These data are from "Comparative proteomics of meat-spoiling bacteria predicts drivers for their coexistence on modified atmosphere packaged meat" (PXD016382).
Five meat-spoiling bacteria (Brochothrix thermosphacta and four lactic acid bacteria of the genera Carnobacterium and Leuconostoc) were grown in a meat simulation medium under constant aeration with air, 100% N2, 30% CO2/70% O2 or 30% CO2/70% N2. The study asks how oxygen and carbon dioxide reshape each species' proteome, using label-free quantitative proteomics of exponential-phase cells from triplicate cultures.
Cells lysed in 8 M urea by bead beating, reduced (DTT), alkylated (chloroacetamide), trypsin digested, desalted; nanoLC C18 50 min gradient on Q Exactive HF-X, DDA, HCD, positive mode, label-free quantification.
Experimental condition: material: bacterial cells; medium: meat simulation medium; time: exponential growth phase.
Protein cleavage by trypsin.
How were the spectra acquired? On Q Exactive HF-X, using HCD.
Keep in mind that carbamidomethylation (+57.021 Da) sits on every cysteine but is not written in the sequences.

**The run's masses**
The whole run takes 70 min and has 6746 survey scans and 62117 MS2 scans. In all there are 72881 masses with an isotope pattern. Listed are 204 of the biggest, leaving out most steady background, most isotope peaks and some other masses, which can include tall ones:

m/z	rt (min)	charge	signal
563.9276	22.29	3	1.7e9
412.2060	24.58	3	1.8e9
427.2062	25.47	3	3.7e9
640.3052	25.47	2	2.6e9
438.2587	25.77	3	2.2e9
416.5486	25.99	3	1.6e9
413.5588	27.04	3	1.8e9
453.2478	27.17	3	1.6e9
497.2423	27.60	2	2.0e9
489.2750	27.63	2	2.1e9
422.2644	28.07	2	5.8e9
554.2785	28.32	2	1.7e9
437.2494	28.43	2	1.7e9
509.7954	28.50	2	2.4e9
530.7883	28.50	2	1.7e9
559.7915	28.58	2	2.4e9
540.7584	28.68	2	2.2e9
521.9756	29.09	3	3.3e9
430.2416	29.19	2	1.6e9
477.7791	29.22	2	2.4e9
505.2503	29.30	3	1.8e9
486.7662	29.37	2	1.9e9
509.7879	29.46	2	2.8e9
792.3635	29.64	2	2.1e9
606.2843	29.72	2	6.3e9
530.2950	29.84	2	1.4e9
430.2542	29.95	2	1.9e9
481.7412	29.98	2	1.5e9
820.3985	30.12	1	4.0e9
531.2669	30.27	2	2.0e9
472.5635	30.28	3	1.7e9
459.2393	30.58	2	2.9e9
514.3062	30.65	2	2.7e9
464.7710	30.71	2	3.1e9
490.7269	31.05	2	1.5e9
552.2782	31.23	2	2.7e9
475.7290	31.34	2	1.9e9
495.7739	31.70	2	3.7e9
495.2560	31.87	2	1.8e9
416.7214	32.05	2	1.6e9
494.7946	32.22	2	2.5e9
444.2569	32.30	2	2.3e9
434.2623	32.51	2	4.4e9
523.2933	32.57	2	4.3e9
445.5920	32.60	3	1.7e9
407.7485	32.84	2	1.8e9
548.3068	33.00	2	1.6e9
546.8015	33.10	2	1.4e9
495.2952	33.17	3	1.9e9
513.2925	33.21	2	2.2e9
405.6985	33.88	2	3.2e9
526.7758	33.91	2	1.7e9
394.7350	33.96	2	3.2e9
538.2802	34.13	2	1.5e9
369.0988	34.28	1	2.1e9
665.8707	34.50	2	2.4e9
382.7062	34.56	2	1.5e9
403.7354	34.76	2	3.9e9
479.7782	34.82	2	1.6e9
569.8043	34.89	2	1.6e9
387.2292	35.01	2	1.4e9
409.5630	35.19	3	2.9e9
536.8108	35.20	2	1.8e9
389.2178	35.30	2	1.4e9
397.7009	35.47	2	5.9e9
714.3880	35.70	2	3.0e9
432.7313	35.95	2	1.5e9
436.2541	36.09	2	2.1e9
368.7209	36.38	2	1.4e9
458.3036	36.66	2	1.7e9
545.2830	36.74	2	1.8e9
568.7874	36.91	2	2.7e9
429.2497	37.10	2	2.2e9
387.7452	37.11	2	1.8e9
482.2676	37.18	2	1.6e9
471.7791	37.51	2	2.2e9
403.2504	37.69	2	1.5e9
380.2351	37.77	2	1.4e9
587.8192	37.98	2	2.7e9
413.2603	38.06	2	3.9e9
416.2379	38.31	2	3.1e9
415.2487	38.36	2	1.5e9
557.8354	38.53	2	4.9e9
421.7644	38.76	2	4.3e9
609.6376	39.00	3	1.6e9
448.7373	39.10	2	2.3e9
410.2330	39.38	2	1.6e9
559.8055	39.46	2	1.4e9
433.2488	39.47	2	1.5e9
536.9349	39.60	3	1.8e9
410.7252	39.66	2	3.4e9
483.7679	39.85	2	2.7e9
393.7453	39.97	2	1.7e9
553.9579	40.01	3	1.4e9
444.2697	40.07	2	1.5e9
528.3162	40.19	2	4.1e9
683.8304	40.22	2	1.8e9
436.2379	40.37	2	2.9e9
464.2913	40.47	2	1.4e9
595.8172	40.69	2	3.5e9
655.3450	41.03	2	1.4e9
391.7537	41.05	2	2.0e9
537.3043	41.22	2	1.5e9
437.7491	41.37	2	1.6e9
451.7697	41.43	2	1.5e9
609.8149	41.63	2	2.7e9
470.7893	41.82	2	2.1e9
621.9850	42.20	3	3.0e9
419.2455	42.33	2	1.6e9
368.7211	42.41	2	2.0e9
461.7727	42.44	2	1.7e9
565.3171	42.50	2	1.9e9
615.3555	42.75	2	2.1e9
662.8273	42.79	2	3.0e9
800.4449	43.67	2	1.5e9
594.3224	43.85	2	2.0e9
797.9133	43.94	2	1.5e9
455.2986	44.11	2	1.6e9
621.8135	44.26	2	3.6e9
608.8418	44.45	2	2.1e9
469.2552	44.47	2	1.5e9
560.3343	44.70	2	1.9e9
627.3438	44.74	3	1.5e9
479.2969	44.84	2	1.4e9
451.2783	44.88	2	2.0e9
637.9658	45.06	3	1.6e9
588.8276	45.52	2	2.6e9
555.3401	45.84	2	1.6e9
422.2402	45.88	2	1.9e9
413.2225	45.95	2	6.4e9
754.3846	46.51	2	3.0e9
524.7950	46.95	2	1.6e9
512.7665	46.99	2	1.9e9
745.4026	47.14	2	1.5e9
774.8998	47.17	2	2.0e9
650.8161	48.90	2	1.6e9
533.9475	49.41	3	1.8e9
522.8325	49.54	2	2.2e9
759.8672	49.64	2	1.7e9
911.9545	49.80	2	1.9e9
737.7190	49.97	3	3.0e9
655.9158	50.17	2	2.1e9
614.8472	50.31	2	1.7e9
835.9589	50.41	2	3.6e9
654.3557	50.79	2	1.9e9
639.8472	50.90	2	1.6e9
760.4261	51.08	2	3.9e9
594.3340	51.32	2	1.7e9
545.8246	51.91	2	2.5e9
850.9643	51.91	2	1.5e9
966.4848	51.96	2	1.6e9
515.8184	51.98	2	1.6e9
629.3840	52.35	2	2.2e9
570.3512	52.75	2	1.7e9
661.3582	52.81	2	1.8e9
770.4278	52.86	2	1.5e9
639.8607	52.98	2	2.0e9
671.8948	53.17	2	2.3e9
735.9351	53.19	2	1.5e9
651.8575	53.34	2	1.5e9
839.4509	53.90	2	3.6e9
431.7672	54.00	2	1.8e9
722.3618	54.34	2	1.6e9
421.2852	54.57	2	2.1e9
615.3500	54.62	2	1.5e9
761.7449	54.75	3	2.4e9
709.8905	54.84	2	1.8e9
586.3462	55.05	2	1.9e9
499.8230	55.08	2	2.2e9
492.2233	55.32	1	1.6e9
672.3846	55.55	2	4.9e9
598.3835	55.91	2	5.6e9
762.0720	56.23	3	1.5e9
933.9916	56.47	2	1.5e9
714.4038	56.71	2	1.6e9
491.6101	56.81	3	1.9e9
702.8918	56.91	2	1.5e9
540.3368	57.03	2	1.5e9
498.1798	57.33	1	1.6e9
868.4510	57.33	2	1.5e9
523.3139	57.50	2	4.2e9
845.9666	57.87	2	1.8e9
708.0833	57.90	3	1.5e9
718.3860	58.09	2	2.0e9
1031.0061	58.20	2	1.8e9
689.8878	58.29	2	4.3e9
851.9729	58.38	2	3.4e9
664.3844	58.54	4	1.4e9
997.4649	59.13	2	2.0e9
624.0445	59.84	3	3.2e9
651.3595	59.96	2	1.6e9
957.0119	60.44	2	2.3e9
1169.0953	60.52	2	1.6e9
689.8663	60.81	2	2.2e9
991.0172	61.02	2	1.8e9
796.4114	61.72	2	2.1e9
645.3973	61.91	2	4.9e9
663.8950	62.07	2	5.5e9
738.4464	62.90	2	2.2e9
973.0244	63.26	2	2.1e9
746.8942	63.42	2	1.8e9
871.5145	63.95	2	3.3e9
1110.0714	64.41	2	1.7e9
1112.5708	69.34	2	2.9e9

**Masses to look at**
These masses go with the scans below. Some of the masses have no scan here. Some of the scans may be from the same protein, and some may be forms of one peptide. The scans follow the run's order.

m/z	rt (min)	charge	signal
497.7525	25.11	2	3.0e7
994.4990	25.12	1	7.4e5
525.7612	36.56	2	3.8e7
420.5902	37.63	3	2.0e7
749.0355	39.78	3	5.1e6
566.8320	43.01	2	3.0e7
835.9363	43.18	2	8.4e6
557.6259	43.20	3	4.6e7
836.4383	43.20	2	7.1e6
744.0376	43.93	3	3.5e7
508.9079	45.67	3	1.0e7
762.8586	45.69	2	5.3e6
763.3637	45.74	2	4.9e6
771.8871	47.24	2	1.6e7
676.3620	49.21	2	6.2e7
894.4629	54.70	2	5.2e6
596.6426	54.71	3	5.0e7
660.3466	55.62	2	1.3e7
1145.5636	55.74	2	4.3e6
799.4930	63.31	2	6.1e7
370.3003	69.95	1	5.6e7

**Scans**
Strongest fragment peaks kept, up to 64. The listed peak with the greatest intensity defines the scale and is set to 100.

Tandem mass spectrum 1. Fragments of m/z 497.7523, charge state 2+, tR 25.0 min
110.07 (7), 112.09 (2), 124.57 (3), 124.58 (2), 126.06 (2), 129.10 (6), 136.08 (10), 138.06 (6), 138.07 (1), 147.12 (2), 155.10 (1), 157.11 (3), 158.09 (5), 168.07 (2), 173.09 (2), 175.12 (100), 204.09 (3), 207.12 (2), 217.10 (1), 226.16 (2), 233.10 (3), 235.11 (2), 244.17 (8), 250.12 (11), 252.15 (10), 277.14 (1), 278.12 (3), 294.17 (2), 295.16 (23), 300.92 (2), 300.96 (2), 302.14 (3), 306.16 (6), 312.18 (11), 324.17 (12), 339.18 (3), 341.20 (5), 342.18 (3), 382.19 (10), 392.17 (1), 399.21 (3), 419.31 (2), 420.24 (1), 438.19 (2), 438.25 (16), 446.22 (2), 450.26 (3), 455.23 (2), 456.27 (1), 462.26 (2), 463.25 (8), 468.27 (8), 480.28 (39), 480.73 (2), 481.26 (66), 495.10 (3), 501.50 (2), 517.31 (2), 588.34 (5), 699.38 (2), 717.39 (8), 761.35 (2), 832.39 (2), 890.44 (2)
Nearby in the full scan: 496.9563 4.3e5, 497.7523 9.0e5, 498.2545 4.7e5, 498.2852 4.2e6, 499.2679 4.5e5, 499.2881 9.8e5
Assignments:
- 129.10: y1-H2O
- 136.08: imm(Y)
- 147.12: y1
- 226.16: y2-H2O
- 244.17: y2
- 250.12: a2
- 278.12: b2
- 517.31: y5
- 588.34: y6
- 699.38: y7-H2O
- 717.39: y7
Potential peptides: {"NYEATTAPK": "90%"}

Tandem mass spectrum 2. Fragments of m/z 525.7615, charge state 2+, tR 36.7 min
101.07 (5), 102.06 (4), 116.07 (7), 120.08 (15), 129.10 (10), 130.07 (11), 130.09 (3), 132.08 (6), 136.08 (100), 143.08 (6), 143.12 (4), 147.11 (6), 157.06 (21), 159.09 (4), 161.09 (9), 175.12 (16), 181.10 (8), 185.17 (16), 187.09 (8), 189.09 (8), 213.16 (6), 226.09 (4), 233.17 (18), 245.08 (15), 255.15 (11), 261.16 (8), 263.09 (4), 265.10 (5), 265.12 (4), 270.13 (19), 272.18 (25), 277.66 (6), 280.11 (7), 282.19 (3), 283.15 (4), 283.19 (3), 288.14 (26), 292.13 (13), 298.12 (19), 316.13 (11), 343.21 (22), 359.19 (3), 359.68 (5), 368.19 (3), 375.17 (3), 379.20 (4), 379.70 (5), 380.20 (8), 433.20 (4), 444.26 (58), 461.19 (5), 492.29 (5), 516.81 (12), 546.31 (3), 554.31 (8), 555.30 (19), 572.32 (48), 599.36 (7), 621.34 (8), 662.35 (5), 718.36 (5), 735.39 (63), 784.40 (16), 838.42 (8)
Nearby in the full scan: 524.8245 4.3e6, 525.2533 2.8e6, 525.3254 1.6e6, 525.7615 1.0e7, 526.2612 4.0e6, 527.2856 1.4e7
Assignments:
- 101.07: imm(Q)
- 102.06: a1
- 136.08: imm(Y)
- 159.09: imm(W)
- 175.12: y1
- 255.15: y2-NH3
- 272.18: y2
- 277.66: y5-H2O 2+
- 288.14: a2
- 292.13: int. YQ
- 298.12: b2-H2O
- 316.13: b2
- 343.21: y3
- 359.19: y6-H2O 2+
- 359.68: y6-NH3 2+
- 368.19: y6 2+
- 444.26: y4
- 461.19: b3-H2O
- 554.31: y5-H2O
- 555.30: y5-NH3
- 572.32: y5
- 718.36: y6-NH3
- 735.39: y6
Potential peptides: {"EWYQTAPR": "99%"}

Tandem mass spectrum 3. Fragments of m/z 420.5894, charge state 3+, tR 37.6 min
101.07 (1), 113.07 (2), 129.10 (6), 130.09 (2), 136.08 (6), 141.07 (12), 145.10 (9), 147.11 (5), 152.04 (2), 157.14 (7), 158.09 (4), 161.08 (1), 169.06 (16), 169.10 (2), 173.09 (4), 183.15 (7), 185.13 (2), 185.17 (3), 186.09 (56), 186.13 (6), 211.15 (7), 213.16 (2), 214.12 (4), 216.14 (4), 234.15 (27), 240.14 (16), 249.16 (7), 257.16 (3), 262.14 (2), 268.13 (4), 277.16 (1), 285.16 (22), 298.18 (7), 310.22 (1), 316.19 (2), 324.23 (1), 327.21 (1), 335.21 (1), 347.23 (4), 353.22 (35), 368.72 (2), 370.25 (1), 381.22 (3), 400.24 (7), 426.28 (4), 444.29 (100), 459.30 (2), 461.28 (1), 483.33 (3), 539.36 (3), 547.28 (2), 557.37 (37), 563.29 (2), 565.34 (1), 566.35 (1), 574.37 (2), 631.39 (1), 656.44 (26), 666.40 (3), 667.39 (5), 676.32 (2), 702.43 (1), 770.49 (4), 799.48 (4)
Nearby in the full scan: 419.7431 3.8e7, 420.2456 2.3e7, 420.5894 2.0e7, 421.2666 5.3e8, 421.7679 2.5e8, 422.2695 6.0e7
Assignments:
- 129.10: y1-H2O
- 130.09: y1-NH3
- 136.08: imm(Y)
- 147.11: y1
- 157.14: a2
- 185.13: b2
- 400.24: y8 2+
- 459.30: y4
- 461.28: b4
- 631.39: y6
- 702.43: y7
- 799.48: y8
Potential peptides: {"AIYIPAATPSKK": "75%"}

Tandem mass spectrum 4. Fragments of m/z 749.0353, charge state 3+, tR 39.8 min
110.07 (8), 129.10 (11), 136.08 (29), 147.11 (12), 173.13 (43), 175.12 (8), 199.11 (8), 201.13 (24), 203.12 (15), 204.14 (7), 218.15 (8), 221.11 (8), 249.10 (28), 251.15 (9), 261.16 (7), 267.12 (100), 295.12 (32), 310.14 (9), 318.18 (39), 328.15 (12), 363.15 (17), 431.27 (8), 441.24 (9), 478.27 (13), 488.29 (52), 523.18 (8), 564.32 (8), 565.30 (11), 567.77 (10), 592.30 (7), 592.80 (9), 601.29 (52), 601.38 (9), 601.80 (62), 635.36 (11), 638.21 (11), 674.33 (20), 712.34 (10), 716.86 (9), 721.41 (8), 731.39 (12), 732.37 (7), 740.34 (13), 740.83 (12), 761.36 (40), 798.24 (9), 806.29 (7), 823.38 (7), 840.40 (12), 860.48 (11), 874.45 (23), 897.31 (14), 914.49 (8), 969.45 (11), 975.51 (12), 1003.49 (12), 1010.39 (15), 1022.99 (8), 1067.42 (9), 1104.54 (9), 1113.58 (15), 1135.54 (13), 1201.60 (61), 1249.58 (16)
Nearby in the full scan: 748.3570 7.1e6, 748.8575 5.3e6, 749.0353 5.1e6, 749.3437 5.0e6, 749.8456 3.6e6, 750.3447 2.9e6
Assignments:
- 110.07: imm(H)
- 129.10: y1-H2O
- 136.08: imm(Y)
- 147.11: y1
- 173.13: a2
- 201.13: b2
- 218.15: y2
- 478.27: y4
- 565.30: y5
- 712.34: y6
- 823.38: y7-NH3
- 840.40: y7
- 969.45: y8
- 1022.99: y18 2+
- 1113.58: b11
Potential peptides: {"TVILAHGYSGNYEQM[Oxidation]SPYAK": "90%"}
Probably mixed in: M[Oxidation]FPTELSGGEQQR, 2+, precursor 748.36. Ions: y1 175.12, b2 295.12, y6 674.33, y7 761.36, y8 874.45, y9 1003.49, y10 1104.54, y11 1201.60

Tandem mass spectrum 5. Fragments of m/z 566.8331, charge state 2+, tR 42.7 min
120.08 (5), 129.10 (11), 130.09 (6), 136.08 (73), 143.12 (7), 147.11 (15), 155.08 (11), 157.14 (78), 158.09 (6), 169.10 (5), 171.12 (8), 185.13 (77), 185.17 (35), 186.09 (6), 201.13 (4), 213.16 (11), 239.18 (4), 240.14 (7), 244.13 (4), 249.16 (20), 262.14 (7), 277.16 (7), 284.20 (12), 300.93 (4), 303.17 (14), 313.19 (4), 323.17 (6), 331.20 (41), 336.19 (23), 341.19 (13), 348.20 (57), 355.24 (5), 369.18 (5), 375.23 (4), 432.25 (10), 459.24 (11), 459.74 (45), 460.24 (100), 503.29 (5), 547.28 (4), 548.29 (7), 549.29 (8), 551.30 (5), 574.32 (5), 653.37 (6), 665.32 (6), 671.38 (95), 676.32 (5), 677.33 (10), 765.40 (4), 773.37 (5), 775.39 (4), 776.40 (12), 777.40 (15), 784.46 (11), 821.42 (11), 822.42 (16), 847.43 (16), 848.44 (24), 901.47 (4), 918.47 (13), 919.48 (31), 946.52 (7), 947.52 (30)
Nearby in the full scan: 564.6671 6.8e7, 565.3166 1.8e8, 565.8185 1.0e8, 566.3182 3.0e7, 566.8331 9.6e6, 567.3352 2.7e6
Assignments:
- 129.10: y1-H2O
- 130.09: y1-NH3
- 136.08: imm(Y)
- 147.11: y1
- 157.14: a2
- 169.10: int. PA
- 185.13: b2
- 240.14: int. PAA
- 244.13: int. AAT
- 249.16: int. IY-CO
- 277.16: int. IY
- 313.19: y3-H2O
- 331.20: y3
- 336.19: y7 2+
- 341.19: int. PAAT
- 348.20: b3
- 432.25: y4
- 503.29: y5
- 574.32: y6
- 653.37: y7-H2O
- 671.38: y7
- 784.46: y8
Potential peptides: {"AIYIPAATPSK isolated at M+1": "99%"}

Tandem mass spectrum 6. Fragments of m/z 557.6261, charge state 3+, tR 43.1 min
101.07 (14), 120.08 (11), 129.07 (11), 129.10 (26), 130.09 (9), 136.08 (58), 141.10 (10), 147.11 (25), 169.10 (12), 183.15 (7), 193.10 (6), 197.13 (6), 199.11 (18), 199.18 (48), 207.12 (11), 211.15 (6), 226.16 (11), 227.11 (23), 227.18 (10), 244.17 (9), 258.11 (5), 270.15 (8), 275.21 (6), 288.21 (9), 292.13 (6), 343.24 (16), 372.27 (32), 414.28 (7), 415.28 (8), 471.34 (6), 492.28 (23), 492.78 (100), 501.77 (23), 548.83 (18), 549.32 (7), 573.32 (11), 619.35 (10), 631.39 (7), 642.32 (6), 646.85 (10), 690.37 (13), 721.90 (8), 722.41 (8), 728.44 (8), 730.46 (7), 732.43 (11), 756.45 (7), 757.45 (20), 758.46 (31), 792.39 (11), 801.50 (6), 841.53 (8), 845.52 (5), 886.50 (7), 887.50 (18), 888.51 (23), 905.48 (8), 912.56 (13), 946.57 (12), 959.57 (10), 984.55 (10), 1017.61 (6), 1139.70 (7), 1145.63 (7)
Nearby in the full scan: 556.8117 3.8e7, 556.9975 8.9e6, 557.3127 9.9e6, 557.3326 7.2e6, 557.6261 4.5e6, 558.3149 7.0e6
Assignments:
- 101.07: a2
- 120.08: imm(F)
- 129.07: b2
- 129.10: y1-H2O
- 130.09: y1-NH3
- 136.08: imm(Y)
- 147.11: y1
- 258.11: int. GEA
- 275.21: y2
- 292.13: b3
- 573.32: y11 2+
- 631.39: y5
- 646.85: y12 2+
- 690.37: y13 2+
- 730.46: y6
- 801.50: y7
- 959.57: y9
- 1145.63: y11
Potential peptides: {"AGYSFGEASAVDQLKK": "99%"}

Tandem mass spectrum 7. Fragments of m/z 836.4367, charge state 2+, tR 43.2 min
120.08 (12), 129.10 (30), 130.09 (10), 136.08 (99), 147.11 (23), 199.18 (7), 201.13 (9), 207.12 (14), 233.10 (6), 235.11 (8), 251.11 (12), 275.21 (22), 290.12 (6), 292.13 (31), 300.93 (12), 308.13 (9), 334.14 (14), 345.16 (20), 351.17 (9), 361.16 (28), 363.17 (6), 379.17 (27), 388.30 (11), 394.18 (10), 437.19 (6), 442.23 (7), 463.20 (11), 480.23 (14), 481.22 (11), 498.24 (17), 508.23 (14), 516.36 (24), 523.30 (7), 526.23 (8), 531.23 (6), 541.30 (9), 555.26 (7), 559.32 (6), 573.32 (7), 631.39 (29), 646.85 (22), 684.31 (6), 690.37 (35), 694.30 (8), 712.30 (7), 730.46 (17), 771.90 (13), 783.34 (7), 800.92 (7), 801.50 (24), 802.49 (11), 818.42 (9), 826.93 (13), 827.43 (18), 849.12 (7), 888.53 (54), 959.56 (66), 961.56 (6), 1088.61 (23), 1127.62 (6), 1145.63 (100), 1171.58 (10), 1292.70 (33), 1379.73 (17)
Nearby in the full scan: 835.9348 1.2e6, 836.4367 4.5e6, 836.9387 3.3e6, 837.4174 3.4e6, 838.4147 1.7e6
Assignments:
- 120.08: imm(F)
- 129.10: y1-H2O
- 130.09: y1-NH3
- 136.08: imm(Y)
- 147.11: y1
- 207.12: int. SF-CO
- 233.10: int. YS-H2O
- 235.11: int. SF
- 251.11: int. YS
- 275.21: y2
- 290.12: int. GYS-H2O
- 292.13: b3
- 308.13: int. GYS
- 334.14: int. FGE
- 351.17: a4
- 361.16: b4-H2O
- 379.17: b4
- 388.30: y3
- 498.24: a5
- 508.23: b5-H2O
- 516.36: y4
- 526.23: b5
- 573.32: y11 2+
- 631.39: y5
- 646.85: y12 2+
- 684.31: a7
- 690.37: y13 2+
- 694.30: b7-H2O
- 712.30: b7
- 730.46: y6
- 771.90: y14 2+
- 783.34: b8
- 801.50: y7
- 826.93: prec-H2O 2+
- 827.43: prec-NH3 2+
- 888.53: y8
- 959.56: y9
- 1088.61: y10
- 1127.62: y11-H2O
- 1145.63: y11
- 1292.70: y12
- 1379.73: y13
Potential peptides: {"AGYSFGEASAVDQLKK isolated at M+1": "99%"}

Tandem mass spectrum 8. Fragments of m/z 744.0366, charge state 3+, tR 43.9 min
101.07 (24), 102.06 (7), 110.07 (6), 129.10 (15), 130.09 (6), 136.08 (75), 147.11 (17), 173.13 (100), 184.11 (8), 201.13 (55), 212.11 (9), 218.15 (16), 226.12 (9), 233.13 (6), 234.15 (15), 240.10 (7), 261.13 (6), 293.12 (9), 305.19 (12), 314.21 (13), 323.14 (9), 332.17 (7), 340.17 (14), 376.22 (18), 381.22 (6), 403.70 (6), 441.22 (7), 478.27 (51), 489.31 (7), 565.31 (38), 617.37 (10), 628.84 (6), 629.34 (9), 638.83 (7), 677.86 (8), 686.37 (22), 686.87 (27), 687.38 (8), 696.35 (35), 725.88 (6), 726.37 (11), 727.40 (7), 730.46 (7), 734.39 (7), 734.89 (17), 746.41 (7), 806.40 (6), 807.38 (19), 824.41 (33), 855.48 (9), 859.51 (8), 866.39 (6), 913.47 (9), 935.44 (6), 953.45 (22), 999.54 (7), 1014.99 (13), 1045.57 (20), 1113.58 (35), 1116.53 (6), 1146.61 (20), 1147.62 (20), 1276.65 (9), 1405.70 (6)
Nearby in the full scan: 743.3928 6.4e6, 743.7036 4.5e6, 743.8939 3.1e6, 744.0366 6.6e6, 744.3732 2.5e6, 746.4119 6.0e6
Assignments:
- 101.07: imm(Q)
- 102.06: imm(E)
- 110.07: imm(H)
- 129.10: y1-H2O
- 130.09: y1-NH3
- 136.08: imm(Y)
- 147.11: y1
- 173.13: a2
- 201.13: b2
- 218.15: y2
- 233.13: int. PY-CO
- 261.13: int. PY
- 293.12: int. YE
- 314.21: b3
- 332.17: int. PYA
- 340.17: y6-NH3 2+
- 381.22: y3
- 403.70: y7-H2O 2+
- 478.27: y4
- 565.31: y5
- 638.83: b12 2+
- 696.35: y6
- 806.40: y7-H2O
- 807.38: y7-NH3
- 824.41: y7
- 855.48: b8
- 866.39: y15 2+
- 935.44: y8-H2O
- 953.45: y8
- 999.54: b10
- 1014.99: y18 2+
- 1113.58: b11
- 1116.53: y9
- 1276.65: b12
- 1405.70: b13
Potential peptides: {"TVILAHGYSGNYEQMSPYAK isolated at M+1": "99%"}

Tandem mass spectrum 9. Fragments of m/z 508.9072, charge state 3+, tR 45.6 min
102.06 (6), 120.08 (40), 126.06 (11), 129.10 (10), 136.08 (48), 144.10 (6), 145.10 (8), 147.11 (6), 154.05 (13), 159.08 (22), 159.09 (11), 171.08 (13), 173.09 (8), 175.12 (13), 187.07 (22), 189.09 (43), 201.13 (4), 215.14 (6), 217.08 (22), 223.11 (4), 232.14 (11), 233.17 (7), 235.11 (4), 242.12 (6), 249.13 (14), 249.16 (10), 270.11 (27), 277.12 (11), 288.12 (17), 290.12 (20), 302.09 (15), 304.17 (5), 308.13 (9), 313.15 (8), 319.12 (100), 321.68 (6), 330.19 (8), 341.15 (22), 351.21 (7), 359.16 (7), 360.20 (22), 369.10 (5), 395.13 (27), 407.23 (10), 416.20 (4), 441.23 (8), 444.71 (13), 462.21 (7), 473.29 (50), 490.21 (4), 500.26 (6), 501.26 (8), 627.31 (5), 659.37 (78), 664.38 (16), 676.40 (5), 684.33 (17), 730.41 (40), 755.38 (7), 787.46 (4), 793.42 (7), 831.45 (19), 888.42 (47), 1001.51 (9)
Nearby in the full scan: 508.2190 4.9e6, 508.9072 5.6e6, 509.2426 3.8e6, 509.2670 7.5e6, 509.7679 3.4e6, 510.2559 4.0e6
Assignments:
- 102.06: imm(E)
- 120.08: imm(F)
- 136.08: imm(Y)
- 159.09: imm(W)
- 175.12: y1
- 189.09: a2
- 217.08: b2
- 290.12: int. GSY-H2O
- 304.17: y2
- 308.13: int. GSY
- 416.20: y6 2+
- 441.23: y3
- 444.71: y7 2+
- 501.26: y8 2+
- 627.31: y4
- 684.33: y5
- 888.42: y7
- 1001.51: y8
Potential peptides: {"SEGSYIGFGWHER": "99%"}
Probably mixed in: DATAWLQGR, 2+, precursor 509.27. Ions: b2 187.07, y2 232.14, b3 288.12, b4 359.16, y3 360.20, y4 473.29, y5 659.37, y6 730.41, y7 831.45

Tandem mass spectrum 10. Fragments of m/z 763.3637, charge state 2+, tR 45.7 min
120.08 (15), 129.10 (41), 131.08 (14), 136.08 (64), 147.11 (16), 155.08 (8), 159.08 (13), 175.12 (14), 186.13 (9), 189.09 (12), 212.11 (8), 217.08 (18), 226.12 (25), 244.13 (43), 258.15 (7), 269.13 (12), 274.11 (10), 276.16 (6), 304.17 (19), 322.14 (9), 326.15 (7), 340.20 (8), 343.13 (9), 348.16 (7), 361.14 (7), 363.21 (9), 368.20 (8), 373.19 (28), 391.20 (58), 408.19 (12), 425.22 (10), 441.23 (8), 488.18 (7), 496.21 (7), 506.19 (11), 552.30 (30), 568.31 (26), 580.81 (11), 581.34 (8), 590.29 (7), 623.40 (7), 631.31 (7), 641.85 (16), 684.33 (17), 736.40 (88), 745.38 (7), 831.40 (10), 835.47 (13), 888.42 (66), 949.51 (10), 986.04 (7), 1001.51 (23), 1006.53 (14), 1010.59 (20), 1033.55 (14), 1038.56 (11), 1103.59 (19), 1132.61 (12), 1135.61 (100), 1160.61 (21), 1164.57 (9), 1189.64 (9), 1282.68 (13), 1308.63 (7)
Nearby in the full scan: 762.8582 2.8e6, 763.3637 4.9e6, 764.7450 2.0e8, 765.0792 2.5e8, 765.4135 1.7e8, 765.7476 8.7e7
Assignments:
- 120.08: imm(F)
- 136.08: imm(Y)
- 175.12: y1
- 189.09: a2
- 217.08: b2
- 274.11: b3
- 304.17: y2
- 343.13: b4-H2O
- 361.14: b4
- 441.23: y3
- 506.19: b5-H2O
- 684.33: y5
- 831.40: y6
- 888.42: y7
- 1001.51: y8
- 1164.57: y9
- 1308.63: y11
Potential peptides: {"SEGSYIGFGWHER isolated at M+1": "99%"}

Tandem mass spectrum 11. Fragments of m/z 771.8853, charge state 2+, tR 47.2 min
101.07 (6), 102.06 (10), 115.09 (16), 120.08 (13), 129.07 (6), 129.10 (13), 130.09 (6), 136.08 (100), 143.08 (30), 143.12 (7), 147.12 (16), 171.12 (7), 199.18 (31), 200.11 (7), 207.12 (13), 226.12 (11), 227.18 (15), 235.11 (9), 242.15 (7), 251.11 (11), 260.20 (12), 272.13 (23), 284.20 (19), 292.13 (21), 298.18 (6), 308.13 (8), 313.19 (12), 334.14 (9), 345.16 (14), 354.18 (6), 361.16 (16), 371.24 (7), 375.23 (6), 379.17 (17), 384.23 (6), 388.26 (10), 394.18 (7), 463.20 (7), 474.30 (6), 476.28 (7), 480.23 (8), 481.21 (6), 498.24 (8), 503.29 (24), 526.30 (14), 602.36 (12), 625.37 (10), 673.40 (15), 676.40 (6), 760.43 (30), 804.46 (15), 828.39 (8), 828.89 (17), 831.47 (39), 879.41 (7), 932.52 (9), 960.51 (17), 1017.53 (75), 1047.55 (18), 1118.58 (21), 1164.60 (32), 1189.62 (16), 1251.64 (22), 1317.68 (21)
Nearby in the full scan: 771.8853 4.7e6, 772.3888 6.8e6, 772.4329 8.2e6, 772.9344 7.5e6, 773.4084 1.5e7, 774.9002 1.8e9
Relative to scan 6, the neutral mass is about 128.10 Da lighter. The peaks in common include that scan's b2, b3 and y1. Moved by the same mass: scan 6's y5 to 503.29 (y4 here), y6 to 602.36 (y5 here), y7 to 673.40 (y6 here), y9 to 831.47 (y8 here), y11 to 1017.53 (y10 here).
Assignments:
- 101.07: a2
- 102.06: imm(E)
- 120.08: imm(F)
- 129.07: b2
- 129.10: y1-H2O
- 130.09: y1-NH3
- 136.08: imm(Y)
- 143.12: int. AV-CO
- 147.12: y1
- 171.12: int. AV
- 207.12: int. SF-CO
- 235.11: int. SF
- 242.15: int. QL
- 251.11: int. YS
- 260.20: y2
- 292.13: b3
- 308.13: int. GYS
- 334.14: int. FGE
- 361.16: b4-H2O
- 371.24: y3-NH3
- 379.17: b4
- 388.26: y3
- 503.29: y4
- 602.36: y5
- 673.40: y6
- 760.43: y7
- 831.47: y8
- 960.51: y9
- 1017.53: y10
- 1164.60: y11
- 1251.64: y12
Potential peptides: {"AGYSFGEASAVDQLK": "99%"}
Probably mixed in: ILGAAADQGASLSEIK, 2+, precursor 772.43. Ions: b2 227.18, b3 284.20, y4 476.28, y6 676.40, y8 804.46, y9 932.52, y10 1047.55, y11 1118.58, y12 1189.62, y14 1317.68

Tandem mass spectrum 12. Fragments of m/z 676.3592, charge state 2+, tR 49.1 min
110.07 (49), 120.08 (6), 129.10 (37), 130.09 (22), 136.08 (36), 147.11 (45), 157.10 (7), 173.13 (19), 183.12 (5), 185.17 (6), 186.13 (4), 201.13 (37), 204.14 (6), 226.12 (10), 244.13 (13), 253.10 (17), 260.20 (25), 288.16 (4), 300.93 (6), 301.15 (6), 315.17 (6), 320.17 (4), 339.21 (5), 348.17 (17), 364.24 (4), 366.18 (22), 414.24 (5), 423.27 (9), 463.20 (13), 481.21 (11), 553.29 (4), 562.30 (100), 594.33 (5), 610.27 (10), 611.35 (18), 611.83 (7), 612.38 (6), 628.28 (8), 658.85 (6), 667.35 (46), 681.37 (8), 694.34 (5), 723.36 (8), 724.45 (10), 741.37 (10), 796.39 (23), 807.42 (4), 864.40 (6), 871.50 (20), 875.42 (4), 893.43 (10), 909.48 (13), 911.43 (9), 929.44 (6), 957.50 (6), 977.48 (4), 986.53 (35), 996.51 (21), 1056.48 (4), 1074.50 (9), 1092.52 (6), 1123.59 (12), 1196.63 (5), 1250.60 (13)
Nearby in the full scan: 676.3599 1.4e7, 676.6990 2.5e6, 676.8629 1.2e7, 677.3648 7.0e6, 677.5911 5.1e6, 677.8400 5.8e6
Assignments:
- 110.07: imm(H)
- 120.08: imm(F)
- 129.10: y1-H2O
- 130.09: y1-NH3
- 136.08: imm(Y)
- 147.11: y1
- 201.13: a2
- 253.10: int. HD
- 260.20: y2
- 348.17: b3-H2O
- 366.18: b3
- 423.27: y3
- 463.20: b4-H2O
- 481.21: b4
- 553.29: y9-H2O 2+
- 562.30: y9 2+
- 610.27: b5-H2O
- 611.35: y5
- 611.83: y10 2+
- 628.28: b5
- 667.35: prec-H2O 2+
- 723.36: b6-H2O
- 741.37: b6
- 871.50: y7
- 911.43: b8-H2O
- 929.44: b8
- 986.53: y8
- 1074.50: b9-H2O
- 1092.52: b9
- 1123.59: y9
Potential peptides: {"EVHDFISTYIK": "99%"}

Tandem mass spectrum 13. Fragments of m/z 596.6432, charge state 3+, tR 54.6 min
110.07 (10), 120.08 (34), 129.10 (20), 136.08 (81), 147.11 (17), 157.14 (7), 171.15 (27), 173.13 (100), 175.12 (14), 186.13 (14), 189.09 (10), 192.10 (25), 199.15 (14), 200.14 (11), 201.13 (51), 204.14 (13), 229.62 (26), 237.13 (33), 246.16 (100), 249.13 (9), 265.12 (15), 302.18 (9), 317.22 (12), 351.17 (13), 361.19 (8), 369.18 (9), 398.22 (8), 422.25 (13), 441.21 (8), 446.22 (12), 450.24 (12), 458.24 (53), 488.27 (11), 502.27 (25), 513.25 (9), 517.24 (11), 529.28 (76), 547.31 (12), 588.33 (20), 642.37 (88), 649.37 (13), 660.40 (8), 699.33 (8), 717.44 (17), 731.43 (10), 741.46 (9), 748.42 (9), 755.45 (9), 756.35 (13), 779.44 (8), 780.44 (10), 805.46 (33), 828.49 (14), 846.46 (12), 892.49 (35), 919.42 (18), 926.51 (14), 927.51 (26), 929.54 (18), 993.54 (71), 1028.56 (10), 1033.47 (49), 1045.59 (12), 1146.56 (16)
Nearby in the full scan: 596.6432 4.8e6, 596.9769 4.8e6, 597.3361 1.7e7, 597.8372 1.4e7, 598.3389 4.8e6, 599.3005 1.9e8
Assignments:
- 110.07: imm(H)
- 120.08: imm(F)
- 136.08: imm(Y)
- 175.12: y1
- 229.62: y4 2+
- 246.16: y2
- 361.19: y3
- 398.22: b3
- 441.21: y4-NH3
- 458.24: y4
- 513.25: b4
- 517.24: b8 2+
- 529.28: y5
- 642.37: y6
- 699.33: b5
- 755.45: y7
- 919.42: b7
- 1033.47: b8
- 1146.56: b9
Potential peptides: {"LFHDWGYNILAPDAR": "99%"}
Probably mixed in: SLTSGVEM[Oxidation]LLK, 2+, precursor 597.34. Ions: y1 147.11, b2 201.13, y5 649.37, y7 805.46, y8 892.49, y9 993.54

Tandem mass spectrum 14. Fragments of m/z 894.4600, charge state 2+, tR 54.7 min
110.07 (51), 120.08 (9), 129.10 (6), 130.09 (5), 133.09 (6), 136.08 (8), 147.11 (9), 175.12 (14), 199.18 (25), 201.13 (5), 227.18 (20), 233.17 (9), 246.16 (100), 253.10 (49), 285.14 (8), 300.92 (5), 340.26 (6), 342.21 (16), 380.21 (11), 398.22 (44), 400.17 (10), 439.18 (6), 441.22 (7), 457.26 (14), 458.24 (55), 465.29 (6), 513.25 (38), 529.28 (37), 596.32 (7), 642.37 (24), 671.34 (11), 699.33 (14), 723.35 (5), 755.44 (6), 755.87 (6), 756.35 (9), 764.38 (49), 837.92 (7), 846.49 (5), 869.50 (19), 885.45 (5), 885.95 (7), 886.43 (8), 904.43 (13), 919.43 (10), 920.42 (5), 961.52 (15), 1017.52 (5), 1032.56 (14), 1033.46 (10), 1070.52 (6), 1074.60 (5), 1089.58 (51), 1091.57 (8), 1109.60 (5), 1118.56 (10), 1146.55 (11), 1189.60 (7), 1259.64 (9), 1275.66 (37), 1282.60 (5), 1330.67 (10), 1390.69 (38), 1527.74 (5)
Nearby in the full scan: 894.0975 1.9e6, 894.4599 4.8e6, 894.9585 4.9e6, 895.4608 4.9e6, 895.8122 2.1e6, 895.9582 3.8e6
Same neutral mass as scan 13, at another charge and at about the same time. Recurring here: scan 13's b5, b8, b9, y1, y2, y4, y5 and y6.
Assignments:
- 110.07: imm(H)
- 120.08: imm(F)
- 136.08: imm(Y)
- 175.12: y1
- 199.18: int. IL-CO
- 227.18: int. IL
- 233.17: a2
- 246.16: y2
- 253.10: int. HD
- 285.14: int. FH
- 380.21: b3-H2O
- 398.22: b3
- 400.17: int. FHD
- 439.18: int. HDW
- 441.22: y4-NH3
- 458.24: y4
- 513.25: b4
- 529.28: y5
- 642.37: y6
- 671.34: a5
- 699.33: b5
- 755.87: y13-NH3 2+
- 764.38: y13 2+
- 837.92: y14 2+
- 869.50: y8
- 885.45: prec-H2O 2+
- 885.95: prec-NH3 2+
- 1032.56: y9
- 1033.46: b8
- 1089.58: y10
- 1118.56: a9
- 1146.55: b9
- 1259.64: b10
- 1275.66: y11
- 1330.67: b11
- 1390.69: y12
Potential peptides: {"LFHDWGYNILAPDAR": "99%"}

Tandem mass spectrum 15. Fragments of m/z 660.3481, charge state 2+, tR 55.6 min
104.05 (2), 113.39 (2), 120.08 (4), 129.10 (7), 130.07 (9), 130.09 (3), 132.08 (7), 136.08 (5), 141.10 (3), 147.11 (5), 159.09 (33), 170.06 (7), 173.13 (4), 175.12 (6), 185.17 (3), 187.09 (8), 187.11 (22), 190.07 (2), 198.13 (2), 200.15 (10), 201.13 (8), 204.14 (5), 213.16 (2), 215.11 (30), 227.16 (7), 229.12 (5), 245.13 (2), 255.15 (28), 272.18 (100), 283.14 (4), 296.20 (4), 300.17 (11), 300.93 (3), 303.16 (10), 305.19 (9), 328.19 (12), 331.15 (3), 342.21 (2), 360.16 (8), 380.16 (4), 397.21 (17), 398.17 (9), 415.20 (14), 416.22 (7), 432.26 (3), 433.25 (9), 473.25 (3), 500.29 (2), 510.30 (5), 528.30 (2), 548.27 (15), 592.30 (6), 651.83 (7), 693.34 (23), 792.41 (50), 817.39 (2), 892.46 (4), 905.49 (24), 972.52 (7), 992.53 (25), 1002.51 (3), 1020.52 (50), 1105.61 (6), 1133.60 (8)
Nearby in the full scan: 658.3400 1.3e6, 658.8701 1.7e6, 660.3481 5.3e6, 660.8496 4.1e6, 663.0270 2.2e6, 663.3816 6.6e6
Assignments:
- 104.05: imm(M)
- 129.10: y1-H2O
- 130.09: y1-NH3
- 147.11: y1
- 159.09: imm(W)
- 187.11: y2-NH3
- 201.13: int. ID-CO
- 204.14: y2
- 229.12: int. ID
- 245.13: int. LM
- 272.18: a2
- 300.17: b2
- 305.19: y3
- 342.21: int. IDL
- 360.16: int. DLM
- 415.20: b3
- 416.22: y4-NH3
- 433.25: y4
- 473.25: int. IDLM
- 548.27: y5
- 651.83: prec-NH3 2+
- 792.41: y7
- 905.49: y8
- 1002.51: y9-H2O
- 1020.52: y9
- 1133.60: y10
Potential peptides: {"WIDLMIDQTGK": "99%"}
Probably mixed in: DVLSIVTCSAVR, 2+, precursor 660.36. Ions: y1 175.12, b2 215.11, b3 328.19, y4 432.26, y5 592.30, y6 693.34, y9 992.53, y10 1105.61

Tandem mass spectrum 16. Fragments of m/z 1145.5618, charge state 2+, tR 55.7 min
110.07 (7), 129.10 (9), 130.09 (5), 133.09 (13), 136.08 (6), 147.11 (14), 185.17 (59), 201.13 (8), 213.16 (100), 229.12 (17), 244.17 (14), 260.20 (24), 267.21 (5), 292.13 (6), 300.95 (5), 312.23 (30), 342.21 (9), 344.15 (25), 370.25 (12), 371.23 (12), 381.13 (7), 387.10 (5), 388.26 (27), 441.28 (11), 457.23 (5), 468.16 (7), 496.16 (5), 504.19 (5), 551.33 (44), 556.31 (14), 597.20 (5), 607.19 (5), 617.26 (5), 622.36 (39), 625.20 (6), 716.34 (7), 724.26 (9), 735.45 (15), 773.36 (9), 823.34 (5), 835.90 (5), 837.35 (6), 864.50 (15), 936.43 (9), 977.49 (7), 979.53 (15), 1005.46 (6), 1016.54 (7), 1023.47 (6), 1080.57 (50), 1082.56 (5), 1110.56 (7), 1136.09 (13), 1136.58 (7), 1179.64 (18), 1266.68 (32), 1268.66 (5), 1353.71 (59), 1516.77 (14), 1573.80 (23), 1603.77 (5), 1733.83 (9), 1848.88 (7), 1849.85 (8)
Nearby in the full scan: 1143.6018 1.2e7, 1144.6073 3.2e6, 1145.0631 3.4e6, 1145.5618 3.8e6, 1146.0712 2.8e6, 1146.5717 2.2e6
Assignments:
- 129.10: y1-H2O
- 130.09: y1-NH3
- 136.08: imm(Y)
- 147.11: y1
- 185.17: a2
- 201.13: int. VT
- 213.16: b2
- 229.12: int. VE
- 260.20: y2
- 292.13: int. YQ
- 312.23: b3
- 342.21: int. IVE
- 344.15: int. VED
- 370.25: y3-H2O
- 371.23: y3-NH3
- 381.13: int. CGY
- 388.26: y3
- 441.28: b4
- 457.23: int. IVED
- 468.16: int. CGYS
- 496.16: int. DCGY
- 504.19: int. VEDC
- 551.33: y4
- 556.31: b5
- 622.36: y5
- 716.34: b6
- 735.45: y6
- 773.36: b7
- 864.50: y7
- 936.43: b8
- 979.53: y8
- 1023.47: b9
- 1080.57: y9
- 1179.64: y10
- 1266.68: y11
- 1353.71: y12
- 1516.77: y13
- 1573.80: y14
- 1733.83: y15
Potential peptides: {"VIVEDCGYSSVTDELAYQLK isolated at M+1": "99%"}

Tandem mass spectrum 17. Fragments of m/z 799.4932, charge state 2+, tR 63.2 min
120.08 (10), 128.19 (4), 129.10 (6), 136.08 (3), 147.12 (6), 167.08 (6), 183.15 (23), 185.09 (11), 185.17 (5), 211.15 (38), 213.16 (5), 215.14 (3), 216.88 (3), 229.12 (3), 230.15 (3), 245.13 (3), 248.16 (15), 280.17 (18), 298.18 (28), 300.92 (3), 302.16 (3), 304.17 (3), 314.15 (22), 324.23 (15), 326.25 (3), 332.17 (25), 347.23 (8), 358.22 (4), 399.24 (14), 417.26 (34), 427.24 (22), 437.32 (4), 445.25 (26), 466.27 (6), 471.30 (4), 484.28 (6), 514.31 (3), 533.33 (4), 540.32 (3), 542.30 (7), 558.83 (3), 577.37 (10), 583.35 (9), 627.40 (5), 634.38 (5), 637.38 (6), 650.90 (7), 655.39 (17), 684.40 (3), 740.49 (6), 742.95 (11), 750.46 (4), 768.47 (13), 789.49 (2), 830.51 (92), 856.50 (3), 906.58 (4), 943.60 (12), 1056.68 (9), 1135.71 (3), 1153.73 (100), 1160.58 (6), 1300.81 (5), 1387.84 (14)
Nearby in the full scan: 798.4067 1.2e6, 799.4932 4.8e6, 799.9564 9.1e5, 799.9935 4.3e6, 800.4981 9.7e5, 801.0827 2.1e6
Assignments:
- 120.08: imm(F)
- 129.10: y1-H2O
- 147.12: y1
- 167.08: int. PS-H2O
- 183.15: a2
- 185.09: int. PS
- 211.15: b2
- 230.15: y2-H2O
- 245.13: int. FP
- 248.16: y2
- 280.17: b3-H2O
- 298.18: b3
- 314.15: int. PSF-H2O
- 324.23: int. PLI
- 332.17: int. PSF
- 347.23: y3
- 358.22: int. FPL
- 417.26: a4
- 427.24: b4-H2O
- 445.25: b4
- 471.30: int. FPLI
- 484.28: int. PVTSV
- 514.31: a5
- 533.33: y5
- 542.30: b5
- 577.37: y11 2+
- 583.35: int. PVTSVV
- 627.40: a6
- 634.38: y6
- 637.38: b6-H2O
- 650.90: y12 2+
- 655.39: b6
- 740.49: a7
- 742.95: y14 2+
- 750.46: b7-H2O
- 768.47: b7
- 830.51: y8
- 943.60: y9
- 1056.68: y10
- 1153.73: y11
- 1300.81: y12
- 1387.84: y13
Potential peptides: {"LPSFPLIPVTSVVTK": "99%"}

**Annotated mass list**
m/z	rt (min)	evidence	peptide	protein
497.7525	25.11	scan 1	NYEATTAPK	Alpha/beta hydrolase (A0A5F0MCP8)
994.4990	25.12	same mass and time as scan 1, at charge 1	NYEATTAPK	Alpha/beta hydrolase (A0A5F0MCP8)
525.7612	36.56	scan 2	EWYQTAPR	Alpha/beta hydrolase (A0A5F0MCP8)
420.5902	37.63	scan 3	AIYIPAATPSKK (uncertain)	Alpha/beta hydrolase (A0A5F0MCP8), if the peptide is right
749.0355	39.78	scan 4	TVILAHGYSGNYEQM[Oxidation]SPYAK	Alpha/beta hydrolase (A0A5F0MCP8)
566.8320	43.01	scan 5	AIYIPAATPSK isolated at M+1	Alpha/beta hydrolase (A0A5F0MCP8)
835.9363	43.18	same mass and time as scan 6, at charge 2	AGYSFGEASAVDQLKK	Alpha/beta hydrolase (A0A5F0MCP8)
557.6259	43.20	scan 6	AGYSFGEASAVDQLKK	Alpha/beta hydrolase (A0A5F0MCP8)
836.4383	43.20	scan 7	AGYSFGEASAVDQLKK isolated at M+1	Alpha/beta hydrolase (A0A5F0MCP8)
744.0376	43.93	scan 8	TVILAHGYSGNYEQMSPYAK isolated at M+1	Alpha/beta hydrolase (A0A5F0MCP8)
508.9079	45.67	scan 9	SEGSYIGFGWHER	Alpha/beta hydrolase (A0A5F0MCP8)
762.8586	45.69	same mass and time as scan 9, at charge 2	SEGSYIGFGWHER	Alpha/beta hydrolase (A0A5F0MCP8)
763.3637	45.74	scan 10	SEGSYIGFGWHER isolated at M+1	Alpha/beta hydrolase (A0A5F0MCP8)
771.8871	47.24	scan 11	AGYSFGEASAVDQLK	Alpha/beta hydrolase (A0A5F0MCP8)
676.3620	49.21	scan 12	EVHDFISTYIK	Alpha/beta hydrolase (A0A5F0MCP8)
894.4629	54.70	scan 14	LFHDWGYNILAPDAR	Alpha/beta hydrolase (A0A5F0MCP8)
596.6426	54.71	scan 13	LFHDWGYNILAPDAR	Alpha/beta hydrolase (A0A5F0MCP8)
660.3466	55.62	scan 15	WIDLMIDQTGK	Alpha/beta hydrolase (A0A5F0MCP8)
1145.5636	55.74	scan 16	VIVEDCGYSSVTDELAYQLK isolated at M+1	Alpha/beta hydrolase (A0A5F0MCP8)
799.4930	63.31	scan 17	LPSFPLIPVTSVVTK	Alpha/beta hydrolase (A0A5F0MCP8)
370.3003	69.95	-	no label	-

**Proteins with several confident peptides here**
- Scans 1, 2, 4, 5, 6, 7, 8, 9, 10, 11, 12, 13, 14, 15, 16 and 17: 12 peptides of Alpha/beta hydrolase (CKN69_12070, A0A5F0MCP8). These scans cover residues 55-62, 77-87, 89-123, 128-140, 146-156, 186-205, 210-224, 227-242, 266-274 and 298-308 of its 308 residues. Scan 3 may belong here too.